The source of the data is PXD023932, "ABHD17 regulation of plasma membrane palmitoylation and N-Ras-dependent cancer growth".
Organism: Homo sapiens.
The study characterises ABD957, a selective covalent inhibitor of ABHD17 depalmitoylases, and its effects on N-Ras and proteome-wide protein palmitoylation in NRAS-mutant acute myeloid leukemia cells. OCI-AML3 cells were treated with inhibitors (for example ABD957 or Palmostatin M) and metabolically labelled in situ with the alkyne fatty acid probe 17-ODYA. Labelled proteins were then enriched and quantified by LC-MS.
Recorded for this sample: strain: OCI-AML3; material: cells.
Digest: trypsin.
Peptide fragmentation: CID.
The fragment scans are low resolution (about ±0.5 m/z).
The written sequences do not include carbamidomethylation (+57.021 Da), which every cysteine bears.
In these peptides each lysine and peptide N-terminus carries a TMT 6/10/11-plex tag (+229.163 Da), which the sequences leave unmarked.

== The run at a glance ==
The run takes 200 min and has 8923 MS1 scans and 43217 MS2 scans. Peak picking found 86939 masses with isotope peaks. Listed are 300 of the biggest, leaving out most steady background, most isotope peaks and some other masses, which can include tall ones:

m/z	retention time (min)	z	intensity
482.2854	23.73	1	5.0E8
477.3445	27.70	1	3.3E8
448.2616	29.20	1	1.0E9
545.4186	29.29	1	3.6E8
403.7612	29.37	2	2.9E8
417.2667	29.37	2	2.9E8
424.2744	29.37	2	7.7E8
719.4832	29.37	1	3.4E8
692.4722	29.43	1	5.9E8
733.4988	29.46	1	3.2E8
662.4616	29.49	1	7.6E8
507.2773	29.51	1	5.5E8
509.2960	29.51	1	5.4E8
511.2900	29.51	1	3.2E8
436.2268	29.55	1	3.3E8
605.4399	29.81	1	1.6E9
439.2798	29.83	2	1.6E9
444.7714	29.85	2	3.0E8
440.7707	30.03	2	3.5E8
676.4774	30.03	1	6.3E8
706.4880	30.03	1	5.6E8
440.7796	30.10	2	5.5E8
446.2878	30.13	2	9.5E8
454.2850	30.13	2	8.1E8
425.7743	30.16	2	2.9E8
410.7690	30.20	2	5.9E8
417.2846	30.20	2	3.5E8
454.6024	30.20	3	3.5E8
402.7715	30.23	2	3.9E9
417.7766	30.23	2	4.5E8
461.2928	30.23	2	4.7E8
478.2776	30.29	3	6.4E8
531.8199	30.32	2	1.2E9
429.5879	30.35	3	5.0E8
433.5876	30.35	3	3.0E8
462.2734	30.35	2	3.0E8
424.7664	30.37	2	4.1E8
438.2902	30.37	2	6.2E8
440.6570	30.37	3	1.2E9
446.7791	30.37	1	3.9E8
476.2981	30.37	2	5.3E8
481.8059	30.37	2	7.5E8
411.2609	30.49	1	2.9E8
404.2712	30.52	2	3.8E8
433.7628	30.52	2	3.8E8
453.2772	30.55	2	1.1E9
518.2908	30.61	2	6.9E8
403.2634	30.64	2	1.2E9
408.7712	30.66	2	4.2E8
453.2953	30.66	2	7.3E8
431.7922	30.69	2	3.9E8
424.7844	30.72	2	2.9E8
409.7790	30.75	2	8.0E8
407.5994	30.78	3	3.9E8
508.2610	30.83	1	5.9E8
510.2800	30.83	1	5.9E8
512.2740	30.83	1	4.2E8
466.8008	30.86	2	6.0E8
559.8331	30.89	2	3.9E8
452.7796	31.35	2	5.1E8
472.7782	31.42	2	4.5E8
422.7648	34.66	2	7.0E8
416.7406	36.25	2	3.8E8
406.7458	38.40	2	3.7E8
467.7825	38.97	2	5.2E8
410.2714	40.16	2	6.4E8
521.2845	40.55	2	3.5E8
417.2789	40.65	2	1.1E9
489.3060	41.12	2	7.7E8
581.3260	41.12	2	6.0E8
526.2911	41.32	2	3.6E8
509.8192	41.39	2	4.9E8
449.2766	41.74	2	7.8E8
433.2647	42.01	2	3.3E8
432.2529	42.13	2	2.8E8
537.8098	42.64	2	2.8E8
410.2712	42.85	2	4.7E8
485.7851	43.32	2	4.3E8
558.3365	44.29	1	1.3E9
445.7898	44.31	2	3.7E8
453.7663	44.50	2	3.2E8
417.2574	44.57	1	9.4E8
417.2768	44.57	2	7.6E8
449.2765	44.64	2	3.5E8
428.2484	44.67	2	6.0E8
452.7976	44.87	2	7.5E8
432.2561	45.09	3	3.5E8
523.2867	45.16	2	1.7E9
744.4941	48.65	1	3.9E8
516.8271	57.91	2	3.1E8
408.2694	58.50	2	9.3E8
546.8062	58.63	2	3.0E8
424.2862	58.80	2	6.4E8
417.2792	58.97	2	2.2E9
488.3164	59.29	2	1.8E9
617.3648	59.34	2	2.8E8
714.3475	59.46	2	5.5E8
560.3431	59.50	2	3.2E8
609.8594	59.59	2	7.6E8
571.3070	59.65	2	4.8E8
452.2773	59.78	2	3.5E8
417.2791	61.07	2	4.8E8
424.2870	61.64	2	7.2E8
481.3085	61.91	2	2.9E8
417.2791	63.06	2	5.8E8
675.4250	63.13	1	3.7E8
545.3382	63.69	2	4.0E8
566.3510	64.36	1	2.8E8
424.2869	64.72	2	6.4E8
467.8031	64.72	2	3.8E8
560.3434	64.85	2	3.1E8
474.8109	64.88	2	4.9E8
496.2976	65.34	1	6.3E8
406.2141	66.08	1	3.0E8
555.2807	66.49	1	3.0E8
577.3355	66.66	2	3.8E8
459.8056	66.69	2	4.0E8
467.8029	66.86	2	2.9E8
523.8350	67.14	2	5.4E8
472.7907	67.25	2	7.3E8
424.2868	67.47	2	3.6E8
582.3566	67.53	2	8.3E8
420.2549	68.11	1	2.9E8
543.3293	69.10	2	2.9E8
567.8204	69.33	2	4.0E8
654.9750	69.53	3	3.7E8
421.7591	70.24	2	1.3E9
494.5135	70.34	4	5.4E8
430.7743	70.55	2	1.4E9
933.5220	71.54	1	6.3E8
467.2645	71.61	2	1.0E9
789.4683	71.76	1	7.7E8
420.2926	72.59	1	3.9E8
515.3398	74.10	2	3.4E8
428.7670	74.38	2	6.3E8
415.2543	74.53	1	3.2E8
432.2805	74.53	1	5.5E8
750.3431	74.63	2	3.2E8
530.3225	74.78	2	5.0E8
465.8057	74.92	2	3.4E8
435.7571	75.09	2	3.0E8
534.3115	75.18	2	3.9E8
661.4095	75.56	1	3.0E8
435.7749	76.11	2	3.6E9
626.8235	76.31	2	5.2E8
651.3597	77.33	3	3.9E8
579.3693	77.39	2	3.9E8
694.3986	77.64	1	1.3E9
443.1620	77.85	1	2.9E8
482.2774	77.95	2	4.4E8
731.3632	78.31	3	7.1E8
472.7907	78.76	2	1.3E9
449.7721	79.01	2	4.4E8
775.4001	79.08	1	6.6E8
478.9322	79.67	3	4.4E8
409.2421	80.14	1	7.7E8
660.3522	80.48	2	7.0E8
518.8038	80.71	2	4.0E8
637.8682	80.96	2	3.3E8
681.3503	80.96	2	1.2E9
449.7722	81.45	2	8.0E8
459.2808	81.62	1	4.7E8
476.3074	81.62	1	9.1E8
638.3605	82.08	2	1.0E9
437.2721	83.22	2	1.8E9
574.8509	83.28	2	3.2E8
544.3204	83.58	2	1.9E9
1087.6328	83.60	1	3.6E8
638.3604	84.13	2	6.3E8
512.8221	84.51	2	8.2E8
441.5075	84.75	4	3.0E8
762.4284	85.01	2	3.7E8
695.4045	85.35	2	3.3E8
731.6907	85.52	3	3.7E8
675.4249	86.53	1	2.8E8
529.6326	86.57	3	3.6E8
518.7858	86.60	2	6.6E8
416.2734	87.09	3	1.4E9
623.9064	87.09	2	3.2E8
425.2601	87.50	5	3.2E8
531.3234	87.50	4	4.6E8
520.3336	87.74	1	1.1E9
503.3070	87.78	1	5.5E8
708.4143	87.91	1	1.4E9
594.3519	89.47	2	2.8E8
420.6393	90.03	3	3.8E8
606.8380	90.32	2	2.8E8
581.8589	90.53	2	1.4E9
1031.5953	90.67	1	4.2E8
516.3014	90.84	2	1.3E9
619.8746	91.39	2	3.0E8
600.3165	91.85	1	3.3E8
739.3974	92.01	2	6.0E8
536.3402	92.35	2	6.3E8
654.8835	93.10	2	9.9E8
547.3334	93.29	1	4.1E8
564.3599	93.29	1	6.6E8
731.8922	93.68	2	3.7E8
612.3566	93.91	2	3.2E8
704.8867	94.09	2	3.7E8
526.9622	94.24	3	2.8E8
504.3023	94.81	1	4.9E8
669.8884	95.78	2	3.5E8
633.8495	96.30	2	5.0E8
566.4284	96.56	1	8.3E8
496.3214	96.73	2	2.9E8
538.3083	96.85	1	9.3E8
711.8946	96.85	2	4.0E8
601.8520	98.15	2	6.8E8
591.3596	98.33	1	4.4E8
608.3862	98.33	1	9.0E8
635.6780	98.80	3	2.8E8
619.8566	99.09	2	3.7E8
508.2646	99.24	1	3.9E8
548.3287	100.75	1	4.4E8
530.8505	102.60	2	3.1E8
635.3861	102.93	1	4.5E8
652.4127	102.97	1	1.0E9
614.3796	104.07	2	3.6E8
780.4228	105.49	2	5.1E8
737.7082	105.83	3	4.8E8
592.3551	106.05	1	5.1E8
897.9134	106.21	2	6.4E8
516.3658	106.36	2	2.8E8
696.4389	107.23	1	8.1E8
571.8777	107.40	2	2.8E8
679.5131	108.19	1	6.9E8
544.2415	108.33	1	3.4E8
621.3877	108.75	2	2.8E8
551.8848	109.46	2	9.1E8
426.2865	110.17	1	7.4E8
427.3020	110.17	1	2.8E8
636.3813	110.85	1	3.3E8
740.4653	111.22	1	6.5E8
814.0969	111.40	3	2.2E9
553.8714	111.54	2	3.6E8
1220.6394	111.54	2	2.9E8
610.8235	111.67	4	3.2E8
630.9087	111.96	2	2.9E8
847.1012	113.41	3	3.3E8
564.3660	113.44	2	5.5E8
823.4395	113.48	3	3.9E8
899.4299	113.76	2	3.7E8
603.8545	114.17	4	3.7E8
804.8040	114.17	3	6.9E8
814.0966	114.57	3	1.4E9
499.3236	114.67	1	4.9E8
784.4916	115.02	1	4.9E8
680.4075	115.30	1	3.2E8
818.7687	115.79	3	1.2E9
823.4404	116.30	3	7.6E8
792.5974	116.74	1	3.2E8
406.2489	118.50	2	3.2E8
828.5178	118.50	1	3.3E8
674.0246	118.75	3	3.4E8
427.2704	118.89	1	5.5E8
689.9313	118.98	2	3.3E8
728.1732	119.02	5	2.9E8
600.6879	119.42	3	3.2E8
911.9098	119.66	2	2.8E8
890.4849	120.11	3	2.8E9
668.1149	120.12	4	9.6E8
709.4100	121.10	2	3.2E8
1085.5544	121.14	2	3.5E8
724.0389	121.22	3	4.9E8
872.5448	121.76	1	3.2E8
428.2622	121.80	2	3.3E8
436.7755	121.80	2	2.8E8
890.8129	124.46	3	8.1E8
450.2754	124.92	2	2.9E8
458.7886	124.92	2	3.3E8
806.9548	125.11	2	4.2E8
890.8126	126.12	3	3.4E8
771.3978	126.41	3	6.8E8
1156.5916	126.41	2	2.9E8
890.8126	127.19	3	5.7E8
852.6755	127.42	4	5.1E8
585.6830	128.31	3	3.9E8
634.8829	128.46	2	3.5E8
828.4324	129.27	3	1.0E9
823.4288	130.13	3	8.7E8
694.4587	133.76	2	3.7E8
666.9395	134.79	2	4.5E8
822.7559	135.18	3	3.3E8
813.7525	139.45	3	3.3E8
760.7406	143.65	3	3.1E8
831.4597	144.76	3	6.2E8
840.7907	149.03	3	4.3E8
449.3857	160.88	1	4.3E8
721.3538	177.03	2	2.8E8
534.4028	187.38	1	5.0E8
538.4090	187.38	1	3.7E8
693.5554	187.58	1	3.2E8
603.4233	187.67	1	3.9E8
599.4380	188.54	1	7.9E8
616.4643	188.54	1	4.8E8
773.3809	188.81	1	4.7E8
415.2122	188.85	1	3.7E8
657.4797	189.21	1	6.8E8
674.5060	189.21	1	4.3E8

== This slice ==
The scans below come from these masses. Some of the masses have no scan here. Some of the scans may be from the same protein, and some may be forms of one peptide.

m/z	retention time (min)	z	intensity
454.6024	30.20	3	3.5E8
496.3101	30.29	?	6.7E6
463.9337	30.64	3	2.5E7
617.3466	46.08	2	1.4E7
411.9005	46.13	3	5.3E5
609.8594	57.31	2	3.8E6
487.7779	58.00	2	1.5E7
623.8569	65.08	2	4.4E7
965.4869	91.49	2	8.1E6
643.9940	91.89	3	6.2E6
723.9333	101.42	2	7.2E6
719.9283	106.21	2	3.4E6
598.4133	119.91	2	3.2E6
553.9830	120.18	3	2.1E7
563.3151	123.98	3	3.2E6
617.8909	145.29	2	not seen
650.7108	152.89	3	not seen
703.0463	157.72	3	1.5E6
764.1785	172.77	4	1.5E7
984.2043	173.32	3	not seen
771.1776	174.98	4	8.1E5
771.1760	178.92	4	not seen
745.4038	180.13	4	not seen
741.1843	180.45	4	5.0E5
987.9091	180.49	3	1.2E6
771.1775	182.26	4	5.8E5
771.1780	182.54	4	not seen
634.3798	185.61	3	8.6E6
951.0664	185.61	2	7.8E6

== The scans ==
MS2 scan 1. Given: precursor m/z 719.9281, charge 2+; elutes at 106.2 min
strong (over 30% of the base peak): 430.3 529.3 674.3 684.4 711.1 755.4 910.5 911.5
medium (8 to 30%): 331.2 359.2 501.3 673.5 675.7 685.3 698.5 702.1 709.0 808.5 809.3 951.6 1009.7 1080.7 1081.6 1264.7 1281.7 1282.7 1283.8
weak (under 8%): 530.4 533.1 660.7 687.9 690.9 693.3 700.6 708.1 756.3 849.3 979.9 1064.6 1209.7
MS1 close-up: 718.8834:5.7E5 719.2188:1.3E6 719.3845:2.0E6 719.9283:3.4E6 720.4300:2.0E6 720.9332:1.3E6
Leading candidate: EAVPEPVLLSR
P(correct): 99%
Source protein: Transforming growth factor beta-1 proprotein (TGFB1, P01137)
What each peak is: 331.2 is a1 | 359.2 is b1 | 430.3 is b2 | 501.3 is a3 | 529.3 is b3 | 530.4 is b3 iso1 | 684.4 is y6 | 685.3 is y6 iso1 | 711.1 is precursor-18^2 | 755.4 is b5 | 756.3 is b5 iso1 | 910.5 is y8 | 911.5 is y8 iso1 | 951.6 is b7 | 1009.7 is y9 | 1064.6 is b8 | 1080.7 is y10 | 1081.6 is y10 iso1 | 1264.7 is b10

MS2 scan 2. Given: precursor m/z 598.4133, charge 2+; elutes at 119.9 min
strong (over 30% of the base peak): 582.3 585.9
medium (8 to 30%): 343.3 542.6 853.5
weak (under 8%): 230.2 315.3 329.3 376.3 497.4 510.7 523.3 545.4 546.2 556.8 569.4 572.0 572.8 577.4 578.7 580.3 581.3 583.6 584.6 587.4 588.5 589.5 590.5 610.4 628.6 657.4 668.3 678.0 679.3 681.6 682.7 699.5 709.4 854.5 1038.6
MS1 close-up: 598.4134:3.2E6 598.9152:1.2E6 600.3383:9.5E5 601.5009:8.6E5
Leading candidate: LPGIPIK
P(correct): 85%
Source protein: Polyribonucleotide nucleotidyltransferase 1, mitochondrial (PNPT1, Q8TCS8)
What each peak is: 315.3 is a1 | 343.3 is b1 | 376.3 is y1 | 569.4 is y3-17 | 589.5 is precursor-18^2 | 610.4 is b4 | 853.5 is y6 | 854.5 is y6 iso1

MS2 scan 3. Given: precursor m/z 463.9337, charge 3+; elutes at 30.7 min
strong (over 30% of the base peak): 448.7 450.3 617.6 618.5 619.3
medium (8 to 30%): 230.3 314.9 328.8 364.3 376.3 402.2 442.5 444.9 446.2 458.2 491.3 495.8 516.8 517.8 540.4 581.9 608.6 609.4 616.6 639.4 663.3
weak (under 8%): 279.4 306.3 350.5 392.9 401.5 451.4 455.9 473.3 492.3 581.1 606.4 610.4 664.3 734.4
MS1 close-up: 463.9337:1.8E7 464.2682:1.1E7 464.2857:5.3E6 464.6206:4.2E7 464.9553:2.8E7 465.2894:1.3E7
Leading candidate: RGNVAGDS[Formyl]K
P(correct): 90%
Source protein: Elongation factor 1-alpha 1 (EEF1A1, P68104) (or a close relative)
What each peak is: 279.4 is b3^2 | 328.8 is b4^2 | 364.3 is b5^2 | 376.3 is y1 | 392.9 is b6^2 | 450.3 is b7^2 | 458.2 is precursor-18^3 | 473.3 is y2-18 | 491.3 is y2 | 492.3 is y2 iso1 | 540.4 is b3-17 | 606.4 is y3 | 663.3 is y4 | 664.3 is y4 iso1 | 734.4 is y5

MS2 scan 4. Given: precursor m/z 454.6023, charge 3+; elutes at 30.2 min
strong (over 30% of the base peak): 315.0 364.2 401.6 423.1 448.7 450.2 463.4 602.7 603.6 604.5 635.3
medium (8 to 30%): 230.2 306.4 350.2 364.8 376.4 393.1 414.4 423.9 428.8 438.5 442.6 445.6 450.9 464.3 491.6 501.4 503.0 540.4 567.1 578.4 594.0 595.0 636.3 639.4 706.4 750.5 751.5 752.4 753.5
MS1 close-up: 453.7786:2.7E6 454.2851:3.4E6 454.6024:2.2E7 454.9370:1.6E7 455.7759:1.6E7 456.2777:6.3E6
Compared with scan 3, the neutral mass is about 27.99 Da lighter. The peaks in common include scan 3's b5^2, b6^2, b7^2 and y1. Moved by the same mass: that scan's y2 to 463.4, y3 to 578.4, y4 to 635.3, y5 to 706.4.
Leading candidate: RGNVAGDSK
P(correct): 99%
Source protein: Elongation factor 1-alpha 1 (EEF1A1, P68104) (or a close relative)
What each peak is: 364.2 is b5^2 | 376.4 is y1 | 393.1 is b6^2 | 448.7 is precursor-18^3 | 450.2 is b7^2 | 463.4 is y2 | 464.3 is y2 iso1 | 540.4 is b3-17 | 578.4 is y3 | 635.3 is y4 | 636.3 is y4 iso1 | 706.4 is y5

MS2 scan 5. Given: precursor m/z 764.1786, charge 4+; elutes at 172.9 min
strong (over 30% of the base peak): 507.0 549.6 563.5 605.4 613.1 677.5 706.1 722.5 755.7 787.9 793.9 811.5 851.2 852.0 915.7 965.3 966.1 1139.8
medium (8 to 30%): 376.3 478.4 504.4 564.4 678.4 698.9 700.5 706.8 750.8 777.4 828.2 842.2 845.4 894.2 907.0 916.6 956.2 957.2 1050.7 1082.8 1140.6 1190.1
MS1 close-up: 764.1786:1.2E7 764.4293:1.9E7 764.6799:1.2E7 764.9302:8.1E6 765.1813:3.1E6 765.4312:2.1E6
Leading candidate: VIHDNFGIVEGLMTTVHAITATQK
P(correct): 99%
Source protein: Glyceraldehyde-3-phosphate dehydrogenase (GAPDH, P04406)
What each peak is: 376.3 is y1 | 478.4 is b6^2 | 504.4 is y2 | 507.0 is b7^2 | 563.5 is b8^2 | 605.4 is y3 | 613.1 is b9^2 | 677.5 is b10^2 | 700.5 is y11^2 or y18^3 | 706.1 is b11^2 | 777.4 is y5 | 828.2 is b13^2 | 842.2 is y14-18^2 | 851.2 is y14^2 | 915.7 is y15^2 | 956.2 is y16-18^2 | 965.3 is y16^2 | 1082.8 is b18^2 | 1190.1 is b20^2

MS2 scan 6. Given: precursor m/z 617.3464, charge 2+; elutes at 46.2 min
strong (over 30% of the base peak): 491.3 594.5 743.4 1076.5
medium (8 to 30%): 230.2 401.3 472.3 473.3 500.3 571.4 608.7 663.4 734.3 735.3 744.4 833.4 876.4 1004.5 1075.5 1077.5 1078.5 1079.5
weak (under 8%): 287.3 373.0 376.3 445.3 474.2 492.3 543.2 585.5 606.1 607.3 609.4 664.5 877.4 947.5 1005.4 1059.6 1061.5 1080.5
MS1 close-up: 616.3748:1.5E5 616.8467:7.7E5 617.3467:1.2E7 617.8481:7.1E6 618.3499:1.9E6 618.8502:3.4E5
Relative to scan 3, the neutral mass is about 156.10 Da lighter. Recurring here: scan 3's y1, y2, y4 and y5.
Leading candidate: GNVAGDS[Formyl]K
P(correct): 90%
Source protein: Elongation factor 1-alpha 1 (EEF1A1, P68104) (or a close relative)
What each peak is: 287.3 is b1 | 376.3 is y1 | 401.3 is b2 | 472.3 is a3 | 473.3 is y2-18 | 491.3 is y2 | 492.3 is y2 iso1 | 500.3 is b3 | 571.4 is b4 | 663.4 is y4 | 664.5 is y4 iso1 | 734.3 is y5 | 735.3 is y5 iso1 | 743.4 is b6 | 744.4 is b6 iso1 | 833.4 is y6 | 947.5 is y7

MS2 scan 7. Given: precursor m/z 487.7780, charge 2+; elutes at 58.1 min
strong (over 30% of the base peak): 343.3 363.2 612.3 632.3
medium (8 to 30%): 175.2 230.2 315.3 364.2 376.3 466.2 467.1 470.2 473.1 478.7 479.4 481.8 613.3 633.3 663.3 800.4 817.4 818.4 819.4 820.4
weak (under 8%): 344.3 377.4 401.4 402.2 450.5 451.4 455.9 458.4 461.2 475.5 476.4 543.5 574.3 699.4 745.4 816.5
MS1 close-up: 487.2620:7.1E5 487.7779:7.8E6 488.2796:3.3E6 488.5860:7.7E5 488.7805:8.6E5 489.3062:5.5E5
Leading candidate: LPGDSTR
P(correct): 98%
Source protein: Epimerase family protein SDR39U1 (SDR39U1, Q9NRG7)
What each peak is: 175.2 is y1 | 315.3 is a1 | 343.3 is b1 | 363.2 is y3 | 364.2 is y3 iso1 | 461.2 is y4-17 | 478.7 is precursor-18^2 | 612.3 is b4 | 613.3 is b4 iso1 | 632.3 is y6 | 633.3 is y6 iso1 | 699.4 is b5 | 800.4 is b6

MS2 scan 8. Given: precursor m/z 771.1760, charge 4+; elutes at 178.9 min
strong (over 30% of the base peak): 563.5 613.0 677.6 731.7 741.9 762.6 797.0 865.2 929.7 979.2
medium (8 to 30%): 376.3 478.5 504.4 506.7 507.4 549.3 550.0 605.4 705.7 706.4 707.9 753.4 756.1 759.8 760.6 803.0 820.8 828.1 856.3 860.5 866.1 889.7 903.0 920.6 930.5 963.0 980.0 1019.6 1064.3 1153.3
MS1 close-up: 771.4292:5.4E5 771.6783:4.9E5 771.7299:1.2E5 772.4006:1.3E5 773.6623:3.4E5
Leading candidate: VIHDNFGIVEGLMTT[Formyl]VHAITATQK
P(correct): 45%
Next best: VIHDNFGIVEGLMT[Formyl]TVHAITATQK (confidence 45%)
Localization is not certain.
Source protein: Glyceraldehyde-3-phosphate dehydrogenase (GAPDH, P04406)
What each peak is under the best match: 376.3 is y1 | 478.5 is b6^2 | 504.4 is y2 | 506.7 is b7^2 | 550.0 is y8^2 | 563.5 is b8^2 | 605.4 is y3 | 613.0 is b9^2 | 677.6 is b10^2 | 707.9 is b17^3 | 731.7 is b18^3 | 762.6 is b12^2 | 797.0 is y20^3 | 803.0 is b20^3 | 860.5 is b22^3 | 865.2 is y14^2 | 903.0 is b23^3 | 920.6 is y15-18^2 | 929.7 is y15^2 | 979.2 is y16^2 | 1064.3 is y18^2 | 1153.3 is b19^2

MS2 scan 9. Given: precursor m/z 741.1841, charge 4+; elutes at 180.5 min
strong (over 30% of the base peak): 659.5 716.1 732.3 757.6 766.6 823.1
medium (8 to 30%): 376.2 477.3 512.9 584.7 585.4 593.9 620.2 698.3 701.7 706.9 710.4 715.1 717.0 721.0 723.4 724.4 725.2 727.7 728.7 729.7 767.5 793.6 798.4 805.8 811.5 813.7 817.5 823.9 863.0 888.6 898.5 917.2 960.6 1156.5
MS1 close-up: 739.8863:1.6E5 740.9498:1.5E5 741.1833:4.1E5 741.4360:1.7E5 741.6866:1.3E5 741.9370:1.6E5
Leading candidate: GAILNISSGSGMLPVPLLTIYSATK
P(correct): 99%
Source protein: Very-long-chain 3-oxoacyl-CoA reductase (HSD17B12, Q53GQ0)
What each peak is: 376.2 is y1 | 477.3 is y2 | 659.5 is b12^2 | 698.3 is b5 | 706.9 is b13-18^2 | 716.1 is b13^2 | 757.6 is y12-18^2 | 766.6 is y12^2 | 793.6 is b6-18 | 798.4 is y5 | 811.5 is b6 | 823.1 is y13^2 | 863.0 is b16^2 | 888.6 is y14^2 | 898.5 is b7 | 917.2 is y15^2 | 960.6 is y16^2

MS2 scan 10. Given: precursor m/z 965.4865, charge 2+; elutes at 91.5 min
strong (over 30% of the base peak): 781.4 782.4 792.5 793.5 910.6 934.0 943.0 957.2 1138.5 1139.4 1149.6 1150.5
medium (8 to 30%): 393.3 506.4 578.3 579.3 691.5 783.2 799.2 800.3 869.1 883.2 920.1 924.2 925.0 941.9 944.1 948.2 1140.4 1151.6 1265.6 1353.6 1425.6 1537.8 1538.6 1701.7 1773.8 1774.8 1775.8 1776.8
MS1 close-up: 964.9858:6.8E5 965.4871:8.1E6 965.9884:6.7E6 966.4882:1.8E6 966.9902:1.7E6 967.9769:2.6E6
Leading candidate: YICDNQDTIS[Formyl]SK
P(correct): 50%
Next best: YICDNQDTISS[Formyl]K (confidence 35%)
Localization is not certain.
Source protein: Albumin (ALB, P02769, Bos taurus), a common contaminant
What each peak is under the best match: 393.3 is b1 | 506.4 is b2 | 578.3 is y3 | 579.3 is y3 iso1 | 691.5 is y4 | 781.4 is b4 | 792.5 is y5 | 1138.5 is b7 | 1149.6 is y8 | 1537.8 is y11

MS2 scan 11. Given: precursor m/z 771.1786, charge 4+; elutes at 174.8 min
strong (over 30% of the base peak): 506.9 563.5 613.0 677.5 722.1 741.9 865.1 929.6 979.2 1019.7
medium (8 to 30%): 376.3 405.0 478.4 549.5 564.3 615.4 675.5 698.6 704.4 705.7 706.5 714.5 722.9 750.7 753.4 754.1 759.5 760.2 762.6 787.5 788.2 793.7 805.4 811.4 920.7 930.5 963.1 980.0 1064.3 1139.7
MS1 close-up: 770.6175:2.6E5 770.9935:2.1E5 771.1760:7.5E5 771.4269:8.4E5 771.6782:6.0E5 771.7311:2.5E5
Relative to scan 5, the neutral mass is about 28.00 Da heavier. Recurring here: scan 5's b6^2, b7^2, b8^2, b9^2, b10^2 and y1. Shifted by that mass, divided by the ion's charge: that scan's y5 to 805.4, y14^2 to 865.1, y15^2 to 929.6, y16^2 to 979.2.
Leading candidate: VIHDNFGIVEGLMTTVHAITAT[Formyl]QK
P(correct): 65%
Next best: VIHDNFGIVEGLMT[Formyl]TVHAITATQK (confidence 10%); VIHDNFGIVEGLMTT[Formyl]VHAITATQK (confidence 10%)
Localization is not certain.
Source protein: Glyceraldehyde-3-phosphate dehydrogenase (GAPDH, P04406)
What each peak is under the best match: 376.3 is y1 | 405.0 is b5^2 | 478.4 is b6^2 | 506.9 is b7^2 | 563.5 is b8^2 | 613.0 is b9^2 | 615.4 is y3-18 | 677.5 is b10^2 | 698.6 is b17^3 | 704.4 is y4 | 714.5 is y11^2 | 722.1 is b18^3 | 762.6 is b12^2 | 793.7 is b20^3 | 805.4 is y5 | 865.1 is y14^2 | 929.6 is y15^2 | 979.2 is y16^2 | 1064.3 is y18^2

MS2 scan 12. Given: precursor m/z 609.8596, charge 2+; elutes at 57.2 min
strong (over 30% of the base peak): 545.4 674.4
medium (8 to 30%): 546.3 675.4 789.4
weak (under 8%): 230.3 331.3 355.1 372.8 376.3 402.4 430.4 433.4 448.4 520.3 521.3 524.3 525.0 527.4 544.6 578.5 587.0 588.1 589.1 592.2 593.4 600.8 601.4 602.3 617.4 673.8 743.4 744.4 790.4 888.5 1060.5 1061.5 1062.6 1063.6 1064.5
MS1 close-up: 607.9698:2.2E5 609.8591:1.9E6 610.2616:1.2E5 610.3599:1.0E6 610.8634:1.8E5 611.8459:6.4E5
Leading candidate: TVDGPSGK
P(correct): 99%
Source protein: Glyceraldehyde-3-phosphate dehydrogenase (GAPDH, P04406)
What each peak is: 331.3 is b1 | 376.3 is y1 | 402.4 is a2 | 430.4 is b2 | 433.4 is y2 | 520.3 is y3 | 527.4 is b3-18 | 545.4 is b3 | 546.3 is b3 iso1 | 617.4 is y4 | 674.4 is y5 | 675.4 is y5 iso1 | 789.4 is y6 | 790.4 is y6 iso1 | 888.5 is y7

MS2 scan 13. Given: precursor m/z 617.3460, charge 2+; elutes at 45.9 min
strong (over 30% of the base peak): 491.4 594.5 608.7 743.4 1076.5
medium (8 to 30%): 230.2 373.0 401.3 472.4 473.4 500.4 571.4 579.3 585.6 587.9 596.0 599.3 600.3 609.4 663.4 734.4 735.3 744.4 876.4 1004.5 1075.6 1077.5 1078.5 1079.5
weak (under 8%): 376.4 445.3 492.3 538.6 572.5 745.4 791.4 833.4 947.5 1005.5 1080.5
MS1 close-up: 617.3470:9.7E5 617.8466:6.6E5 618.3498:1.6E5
The same precursor as scan 6 and at about the same time. The peaks in common include that scan's b4, b6, y1, y2, y4, y5, y6 and y7.
Leading candidate: GNVAGDS[Formyl]K
P(correct): 90%
Source protein: Elongation factor 1-alpha 1 (EEF1A1, P68104) (or a close relative)
What each peak is: 376.4 is y1 | 401.3 is b2 | 472.4 is a3 | 491.4 is y2 | 492.3 is y2 iso1 | 500.4 is b3 | 571.4 is b4 | 572.5 is b4 iso1 | 608.7 is precursor-18^2 | 663.4 is y4 | 734.4 is y5 | 735.3 is y5 iso1 | 743.4 is b6 | 744.4 is b6 iso1 | 833.4 is y6 | 947.5 is y7

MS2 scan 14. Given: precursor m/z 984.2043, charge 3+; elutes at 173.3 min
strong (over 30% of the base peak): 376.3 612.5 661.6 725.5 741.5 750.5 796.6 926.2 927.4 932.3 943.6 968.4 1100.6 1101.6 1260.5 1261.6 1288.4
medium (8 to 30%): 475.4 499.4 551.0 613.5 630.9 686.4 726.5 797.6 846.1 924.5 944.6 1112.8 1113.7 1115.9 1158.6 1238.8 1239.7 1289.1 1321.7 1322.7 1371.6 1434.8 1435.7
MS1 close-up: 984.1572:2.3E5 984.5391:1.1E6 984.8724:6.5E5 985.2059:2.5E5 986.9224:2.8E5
Leading candidate: GLVLIAFSQYLQQCPFDEHVK
P(correct): 99%
Source protein: Albumin (ALB, P02769, Bos taurus), a common contaminant
What each peak is: 376.3 is y1 | 475.4 is y2 | 499.4 is b3 | 551.0 is y7^2 | 612.5 is y3 or b4 | 630.9 is y8^2 | 661.6 is b10^2 | 725.5 is b5 | 726.5 is b5 iso1 | 741.5 is y4 | 796.6 is b6 | 797.6 is b6 iso1 | 846.1 is b13^2 | 926.2 is b14^2 | 943.6 is b7 | 944.6 is b7 iso1 | 1100.6 is y7 | 1101.6 is y7 iso1 | 1113.7 is y16^2 | 1158.6 is b9 | 1238.8 is b19^2 | 1260.5 is y8 | 1261.6 is y8 iso1 | 1288.4 is b20^2 | 1321.7 is b10 | 1322.7 is b10 iso1 | 1371.6 is y9-17 | 1434.8 is b11 | 1435.7 is b11 iso1

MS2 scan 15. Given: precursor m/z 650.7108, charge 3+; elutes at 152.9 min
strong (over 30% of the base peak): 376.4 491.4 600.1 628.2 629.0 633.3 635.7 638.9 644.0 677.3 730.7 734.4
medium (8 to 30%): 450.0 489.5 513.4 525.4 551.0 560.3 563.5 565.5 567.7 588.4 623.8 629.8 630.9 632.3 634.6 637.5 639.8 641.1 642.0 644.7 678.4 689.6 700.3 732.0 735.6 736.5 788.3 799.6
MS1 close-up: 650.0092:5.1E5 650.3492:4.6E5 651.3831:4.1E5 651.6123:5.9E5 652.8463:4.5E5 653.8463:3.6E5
Leading candidate: MLIIVVSGSSGWDK
P(correct): 90%
Source protein: Histamine N-methyltransferase (HNMT, P50135)
What each peak is: 376.4 is y1 | 491.4 is y2 | 565.5 is b9^2 | 600.1 is b10-18^2 | 637.5 is b11^2 | 677.3 is y3 | 678.4 is y3 iso1 | 700.3 is b4 | 730.7 is b12^2 | 734.4 is y4 | 799.6 is b5

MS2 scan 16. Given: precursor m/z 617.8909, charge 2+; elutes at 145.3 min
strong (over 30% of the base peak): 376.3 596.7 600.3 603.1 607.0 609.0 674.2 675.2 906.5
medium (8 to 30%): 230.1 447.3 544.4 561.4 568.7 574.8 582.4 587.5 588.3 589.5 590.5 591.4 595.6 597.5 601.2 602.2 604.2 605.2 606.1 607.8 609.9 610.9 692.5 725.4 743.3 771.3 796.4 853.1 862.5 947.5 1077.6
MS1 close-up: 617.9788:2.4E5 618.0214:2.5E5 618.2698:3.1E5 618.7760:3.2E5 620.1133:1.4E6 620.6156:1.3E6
Leading candidate: VTLSLFGLR
P(correct): 99%
Source protein: GEM-interacting protein (GMIP, Q9P107)
What each peak is: 588.3 is y5-17 | 605.2 is y5 | 609.0 is precursor-18^2 | 692.5 is y6 | 725.4 is b5-18 | 743.3 is b5 | 862.5 is a6 | 906.5 is y8 | 947.5 is b7

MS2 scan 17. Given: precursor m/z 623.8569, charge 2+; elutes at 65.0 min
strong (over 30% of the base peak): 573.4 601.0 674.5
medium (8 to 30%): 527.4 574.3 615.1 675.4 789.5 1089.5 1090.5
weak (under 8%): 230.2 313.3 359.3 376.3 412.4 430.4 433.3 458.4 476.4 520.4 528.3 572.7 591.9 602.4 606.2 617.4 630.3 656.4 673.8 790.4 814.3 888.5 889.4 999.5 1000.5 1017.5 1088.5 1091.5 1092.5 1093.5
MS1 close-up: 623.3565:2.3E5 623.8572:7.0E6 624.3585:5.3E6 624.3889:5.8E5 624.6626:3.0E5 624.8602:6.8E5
Against scan 12, this peptide measures about 27.99 Da heavier. Recurring here: that scan's y1, y2, y3, y4, y5, y6 and y7. Shifted by that mass: scan 12's b2 to 458.4, b3 to 573.4.
Leading candidate: T[Formyl]VDGPSGK
P(correct): 90%
Source protein: Glyceraldehyde-3-phosphate dehydrogenase (GAPDH, P04406)
What each peak is: 376.3 is y1 | 430.4 is a2 | 433.3 is y2 | 458.4 is b2 | 520.4 is y3 | 573.4 is b3 | 574.3 is b3 iso1 | 602.4 is a4 | 615.1 is precursor-18^2 | 617.4 is y4 | 630.3 is b4 | 656.4 is y5-18 | 674.5 is y5 | 675.4 is y5 iso1 | 789.5 is y6 | 790.4 is y6 iso1 | 888.5 is y7 | 889.4 is y7 iso1

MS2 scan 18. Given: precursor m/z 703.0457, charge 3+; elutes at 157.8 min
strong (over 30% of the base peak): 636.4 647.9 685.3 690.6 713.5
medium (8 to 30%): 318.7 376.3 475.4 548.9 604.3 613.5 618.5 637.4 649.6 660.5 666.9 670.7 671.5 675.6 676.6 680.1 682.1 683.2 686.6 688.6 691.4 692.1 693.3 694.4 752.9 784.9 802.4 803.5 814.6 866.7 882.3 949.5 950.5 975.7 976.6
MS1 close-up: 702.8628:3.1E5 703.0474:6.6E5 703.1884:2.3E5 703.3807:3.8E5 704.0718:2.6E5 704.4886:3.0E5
Leading candidate: ISATSIFFES[Formyl]MPYK
P(correct): 40%
Source protein: Serine hydroxymethyltransferase, mitochondrial (SHMT2, P34897) (or a close relative), if the peptide is right
What each peak is: 318.7 is y3^2 | 376.3 is y1 | 475.4 is b7^2 | 548.9 is b8^2 | 604.3 is b9-18^2 | 613.5 is b9^2 | 636.4 is y3 | 637.4 is y3 iso1 | 670.7 is b10^2 | 784.9 is b12^2 | 802.4 is b6 | 803.5 is b6 iso1 | 866.7 is b13^2 | 882.3 is y5 | 949.5 is b7 | 950.5 is b7 iso1

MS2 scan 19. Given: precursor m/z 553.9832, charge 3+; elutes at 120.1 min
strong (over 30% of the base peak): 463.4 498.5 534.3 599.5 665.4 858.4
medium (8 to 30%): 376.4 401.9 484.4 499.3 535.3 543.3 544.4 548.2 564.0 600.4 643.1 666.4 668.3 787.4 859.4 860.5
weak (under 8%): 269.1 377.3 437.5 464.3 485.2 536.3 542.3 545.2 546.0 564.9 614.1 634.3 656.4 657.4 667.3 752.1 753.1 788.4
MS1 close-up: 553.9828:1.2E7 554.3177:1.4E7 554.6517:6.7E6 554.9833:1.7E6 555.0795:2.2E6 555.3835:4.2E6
Leading candidate: VVDLMAHMASK
P(correct): 99%
Source protein: Glyceraldehyde-3-phosphate dehydrogenase (GAPDH, P04406)
What each peak is: 376.4 is y1 | 377.3 is y1 iso1 | 401.9 is y5^2 | 463.4 is y2 | 464.3 is y2 iso1 | 498.5 is b7^2 | 534.3 is y3 | 535.3 is y3 iso1 | 543.3 is b3 | 548.2 is precursor-18^3 | 564.0 is b8^2 | 599.5 is b9^2 | 643.1 is b10^2 | 656.4 is b4 | 665.4 is y4 | 787.4 is b5 | 788.4 is b5 iso1 | 858.4 is b6 | 859.4 is b6 iso1

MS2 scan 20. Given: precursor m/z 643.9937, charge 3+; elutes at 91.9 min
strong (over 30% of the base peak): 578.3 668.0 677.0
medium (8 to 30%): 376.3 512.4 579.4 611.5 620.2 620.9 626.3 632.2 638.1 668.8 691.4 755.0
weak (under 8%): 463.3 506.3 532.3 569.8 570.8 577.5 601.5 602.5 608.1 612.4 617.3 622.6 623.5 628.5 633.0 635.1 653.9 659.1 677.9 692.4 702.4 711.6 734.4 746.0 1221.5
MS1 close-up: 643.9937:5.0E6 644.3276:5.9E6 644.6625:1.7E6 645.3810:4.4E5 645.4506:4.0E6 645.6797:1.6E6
Leading candidate: YICDNQDTIS[Formyl]SK
P(correct): 90%
Source protein: Albumin (ALB, P02769, Bos taurus), a common contaminant
What each peak is: 376.3 is y1 | 463.3 is y2 | 506.3 is b2 | 512.4 is b6^2 | 569.8 is b7^2 | 578.3 is y3 | 579.4 is y3 iso1 | 611.5 is b8-18^2 | 620.2 is b8^2 | 638.1 is precursor-18^3 | 668.0 is b9-18^2 | 677.0 is b9^2 | 691.4 is y4 | 692.4 is y4 iso1 | 734.4 is b10^2 | 1221.5 is b8-18

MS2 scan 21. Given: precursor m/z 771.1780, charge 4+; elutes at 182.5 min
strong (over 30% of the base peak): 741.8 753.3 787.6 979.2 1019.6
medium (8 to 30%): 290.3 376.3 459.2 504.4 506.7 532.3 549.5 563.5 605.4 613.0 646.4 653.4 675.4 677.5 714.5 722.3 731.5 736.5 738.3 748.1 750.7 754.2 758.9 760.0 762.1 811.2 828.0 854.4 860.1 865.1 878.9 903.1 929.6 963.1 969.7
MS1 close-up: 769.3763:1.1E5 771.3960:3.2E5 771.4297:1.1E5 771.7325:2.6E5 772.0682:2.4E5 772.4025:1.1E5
Compared with scan 5, this peptide measures about 28.00 Da heavier. The peaks in common include scan 5's b7^2, b8^2, b9^2, b10^2, y1, y2 and y3. Shifted by that mass, divided by the ion's charge: that scan's y14^2 to 865.1, y15^2 to 929.6, y16^2 to 979.2.
Leading candidate: VIHDNFGIVEGLMTT[Formyl]VHAITATQK
P(correct): 50%
Next best: VIHDNFGIVEGLMT[Formyl]TVHAITATQK (confidence 25%); VIHDNFGIVEGLMTTVHAIT[Formyl]ATQK (confidence 10%)
Localization is not certain.
Source protein: Glyceraldehyde-3-phosphate dehydrogenase (GAPDH, P04406)
What each peak is under the best match: 290.3 is b3^2 | 376.3 is y1 | 504.4 is y2 | 506.7 is b7^2 | 563.5 is b8^2 | 605.4 is y3 | 613.0 is b9^2 | 653.4 is y16^3 | 677.5 is b10^2 | 714.5 is y11^2 | 758.9 is y19^3 | 865.1 is y14^2 | 878.9 is b14^2 | 903.1 is b23^3 | 929.6 is y15^2 | 979.2 is y16^2

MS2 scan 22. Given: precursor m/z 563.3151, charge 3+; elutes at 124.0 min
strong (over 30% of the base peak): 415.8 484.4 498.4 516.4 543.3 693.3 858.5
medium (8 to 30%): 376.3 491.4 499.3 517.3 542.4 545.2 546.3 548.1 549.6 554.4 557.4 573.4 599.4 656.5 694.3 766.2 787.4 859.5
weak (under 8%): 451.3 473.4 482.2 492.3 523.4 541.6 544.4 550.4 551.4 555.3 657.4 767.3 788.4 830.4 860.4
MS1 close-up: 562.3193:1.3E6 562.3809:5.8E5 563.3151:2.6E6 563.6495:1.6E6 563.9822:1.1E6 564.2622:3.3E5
Against scan 19, the neutral mass is about 28.00 Da heavier. Shared peaks include scan 19's b3, b4, b5, b6, b7^2, b9^2 and y1. Moved by the same mass, divided by the ion's charge: scan 19's y2 to 491.4, y4 to 693.3, y5^2 to 415.8.
Leading candidate: VVDLMAHMAS[Formyl]K
P(correct): 90%
Source protein: Glyceraldehyde-3-phosphate dehydrogenase (GAPDH, P04406)
What each peak is: 376.3 is y1 | 415.8 is y5^2 | 451.3 is y6^2 | 473.4 is y2-18 | 491.4 is y2 | 492.3 is y2 iso1 | 498.4 is b7^2 | 543.3 is b3 | 557.4 is precursor-18^3 | 573.4 is y8^2 | 599.4 is b9^2 | 656.5 is b4 | 657.4 is b4 iso1 | 693.3 is y4 | 694.3 is y4 iso1 | 787.4 is b5 | 788.4 is b5 iso1 | 830.4 is y5 | 858.5 is b6 | 859.5 is b6 iso1

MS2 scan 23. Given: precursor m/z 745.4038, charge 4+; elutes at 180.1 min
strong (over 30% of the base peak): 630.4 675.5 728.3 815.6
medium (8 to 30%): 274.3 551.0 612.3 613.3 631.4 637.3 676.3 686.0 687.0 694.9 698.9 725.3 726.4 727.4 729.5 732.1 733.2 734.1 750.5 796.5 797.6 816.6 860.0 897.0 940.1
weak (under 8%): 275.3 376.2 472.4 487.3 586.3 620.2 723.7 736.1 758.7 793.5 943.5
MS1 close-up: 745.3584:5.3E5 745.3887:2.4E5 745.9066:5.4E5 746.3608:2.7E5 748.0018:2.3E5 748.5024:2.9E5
Against scan 14, this peptide measures about 28.00 Da heavier. Recurring here: scan 14's b5, b6, b7, y1 and y7^2. Shifted by that mass, divided by the ion's charge: scan 14's b10^2 to 675.5, b13^2 to 860.0, b14^2 to 940.1.
Leading candidate: GLVLIAFS[Formyl]QYLQQCPFDEHVK
P(correct): 85%
Source protein: Albumin (ALB, P02769, Bos taurus), a common contaminant
What each peak is: 376.2 is y1 | 472.4 is b7^2 | 551.0 is y7^2 | 612.3 is y3 or b4 | 675.5 is b10^2 | 694.9 is y9^2 | 725.3 is b5 | 728.3 is y15^3 | 732.1 is b11^2 | 758.7 is y10^2 | 796.5 is b6 | 815.6 is y11^2 | 860.0 is b13^2 | 897.0 is y12^2 | 940.1 is b14^2 | 943.5 is b7

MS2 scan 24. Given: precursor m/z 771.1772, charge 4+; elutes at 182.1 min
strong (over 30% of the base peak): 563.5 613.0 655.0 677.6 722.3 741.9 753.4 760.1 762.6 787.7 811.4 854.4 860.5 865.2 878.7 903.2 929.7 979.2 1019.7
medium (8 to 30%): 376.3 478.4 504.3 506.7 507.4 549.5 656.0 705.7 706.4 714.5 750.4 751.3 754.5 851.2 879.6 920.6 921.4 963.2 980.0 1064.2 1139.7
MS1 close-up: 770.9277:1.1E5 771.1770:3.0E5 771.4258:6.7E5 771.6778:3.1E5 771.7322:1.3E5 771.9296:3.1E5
Relative to scan 5, the neutral mass is about 27.99 Da heavier. Shared peaks include that scan's b6^2, b7^2, b8^2, b9^2, b10^2, b11^2, y1 and y2. Moved by the same mass, divided by the ion's charge: that scan's y14^2 to 865.2, y15^2 to 929.7, y16^2 to 979.2.
Leading candidate: VIHDNFGIVEGLMTT[Formyl]VHAITATQK
P(correct): 60%
Next best: VIHDNFGIVEGLMT[Formyl]TVHAITATQK (confidence 20%)
Localization is not certain.
Source protein: Glyceraldehyde-3-phosphate dehydrogenase (GAPDH, P04406)
What each peak is under the best match: 376.3 is y1 | 478.4 is b6^2 | 504.3 is y2 | 506.7 is b7^2 | 563.5 is b8^2 | 613.0 is b9^2 | 677.6 is b10^2 | 706.4 is b11^2 | 714.5 is y11^2 | 762.6 is b12^2 | 860.5 is b22^3 | 865.2 is y14^2 | 878.7 is b14^2 | 920.6 is y15-18^2 | 929.7 is y15^2 | 979.2 is y16^2 | 1064.2 is y18^2

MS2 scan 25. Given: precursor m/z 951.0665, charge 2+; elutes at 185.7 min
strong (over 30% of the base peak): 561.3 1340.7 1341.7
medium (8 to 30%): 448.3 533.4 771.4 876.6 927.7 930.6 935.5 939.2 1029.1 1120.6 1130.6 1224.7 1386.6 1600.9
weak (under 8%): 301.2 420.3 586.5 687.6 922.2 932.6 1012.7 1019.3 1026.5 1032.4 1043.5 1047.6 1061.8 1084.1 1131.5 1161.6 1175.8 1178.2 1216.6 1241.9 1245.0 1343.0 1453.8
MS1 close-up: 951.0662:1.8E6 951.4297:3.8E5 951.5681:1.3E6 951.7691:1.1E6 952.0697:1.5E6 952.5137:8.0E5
Leading candidate: AFIPLPSAVVQAVFGR
P(correct): 90%
Source protein: Epimerase family protein SDR39U1 (SDR39U1, Q9NRG7)
What each peak is: 301.2 is b1 | 420.3 is a2 | 448.3 is b2 | 533.4 is a3 | 561.3 is b3 | 771.4 is b5 | 1026.5 is b8 | 1130.6 is y11 | 1131.5 is y11 iso1 | 1224.7 is b10 | 1340.7 is y13 | 1341.7 is y13 iso1 | 1453.8 is y14 | 1600.9 is y15

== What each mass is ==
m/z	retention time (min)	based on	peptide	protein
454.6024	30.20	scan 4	RGNVAGDSK	EEF1A1 (or a close relative)
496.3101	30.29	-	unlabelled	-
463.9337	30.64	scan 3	RGNVAGDS[Formyl]K	EEF1A1 (or a close relative)
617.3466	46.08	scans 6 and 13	GNVAGDS[Formyl]K	EEF1A1 (or a close relative)
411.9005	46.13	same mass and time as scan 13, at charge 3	GNVAGDS[Formyl]K	EEF1A1 (or a close relative)
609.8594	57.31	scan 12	TVDGPSGK	GAPDH
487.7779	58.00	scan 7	LPGDSTR	SDR39U1
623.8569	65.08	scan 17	T[Formyl]VDGPSGK	GAPDH
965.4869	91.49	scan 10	YICDNQDTIS[Formyl]SK (site uncertain)	ALB of Bos taurus, a contaminant
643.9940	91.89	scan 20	YICDNQDTIS[Formyl]SK	ALB of Bos taurus, a contaminant
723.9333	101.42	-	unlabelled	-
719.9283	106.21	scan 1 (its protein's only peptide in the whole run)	EAVPEPVLLSR	TGFB1 (rests on one peptide)
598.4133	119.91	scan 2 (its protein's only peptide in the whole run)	LPGIPIK	PNPT1 (rests on one peptide)
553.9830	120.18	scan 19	VVDLMAHMASK	GAPDH
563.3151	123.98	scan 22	VVDLMAHMAS[Formyl]K	GAPDH
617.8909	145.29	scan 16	VTLSLFGLR	GMIP
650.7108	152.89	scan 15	MLIIVVSGSSGWDK	HNMT
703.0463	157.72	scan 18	ISATSIFFES[Formyl]MPYK (only a guess)	SHMT2 (or a close relative), if the peptide is right
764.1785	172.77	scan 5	VIHDNFGIVEGLMTTVHAITATQK	GAPDH
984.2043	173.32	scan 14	GLVLIAFSQYLQQCPFDEHVK	ALB of Bos taurus, a contaminant
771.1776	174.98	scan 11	VIHDNFGIVEGLMTTVHAITAT[Formyl]QK (site uncertain)	GAPDH
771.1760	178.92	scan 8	VIHDNFGIVEGLMTT[Formyl]VHAITATQK (site uncertain)	GAPDH
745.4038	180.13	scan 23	GLVLIAFS[Formyl]QYLQQCPFDEHVK	ALB of Bos taurus, a contaminant
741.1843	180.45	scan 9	GAILNISSGSGMLPVPLLTIYSATK	HSD17B12
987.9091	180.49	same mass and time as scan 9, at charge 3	GAILNISSGSGMLPVPLLTIYSATK	HSD17B12
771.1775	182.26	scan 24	VIHDNFGIVEGLMTT[Formyl]VHAITATQK (site uncertain)	GAPDH
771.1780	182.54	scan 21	VIHDNFGIVEGLMTT[Formyl]VHAITATQK (site uncertain)	GAPDH
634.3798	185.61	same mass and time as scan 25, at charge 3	AFIPLPSAVVQAVFGR	SDR39U1
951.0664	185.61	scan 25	AFIPLPSAVVQAVFGR	SDR39U1

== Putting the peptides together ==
- Scans 3, 4, 6 and 13: 2 peptides of Elongation factor 1-alpha 1 (EEF1A1, P68104). These scans cover residues 322-330 of its 462 residues. Each could also come from a close relative.
- Scans 5, 8, 11, 12, 17, 19, 21, 22 and 24: 3 peptides of Glyceraldehyde-3-phosphate dehydrogenase (GAPDH, P04406). These scans cover residues 163-194 and 324-334 of its 335 residues.
- Scans 7 and 25: 2 peptides of Epimerase family protein SDR39U1 (SDR39U1, Q9NRG7). These scans cover residues 145-151 and 240-255 of its 293 residues.
- Scans 10, 14, 20 and 23: 2 peptides of Albumin (ALB, P02769, Bos taurus), a common contaminant. These scans cover residues 45-65 and 286-297 of its 607 residues.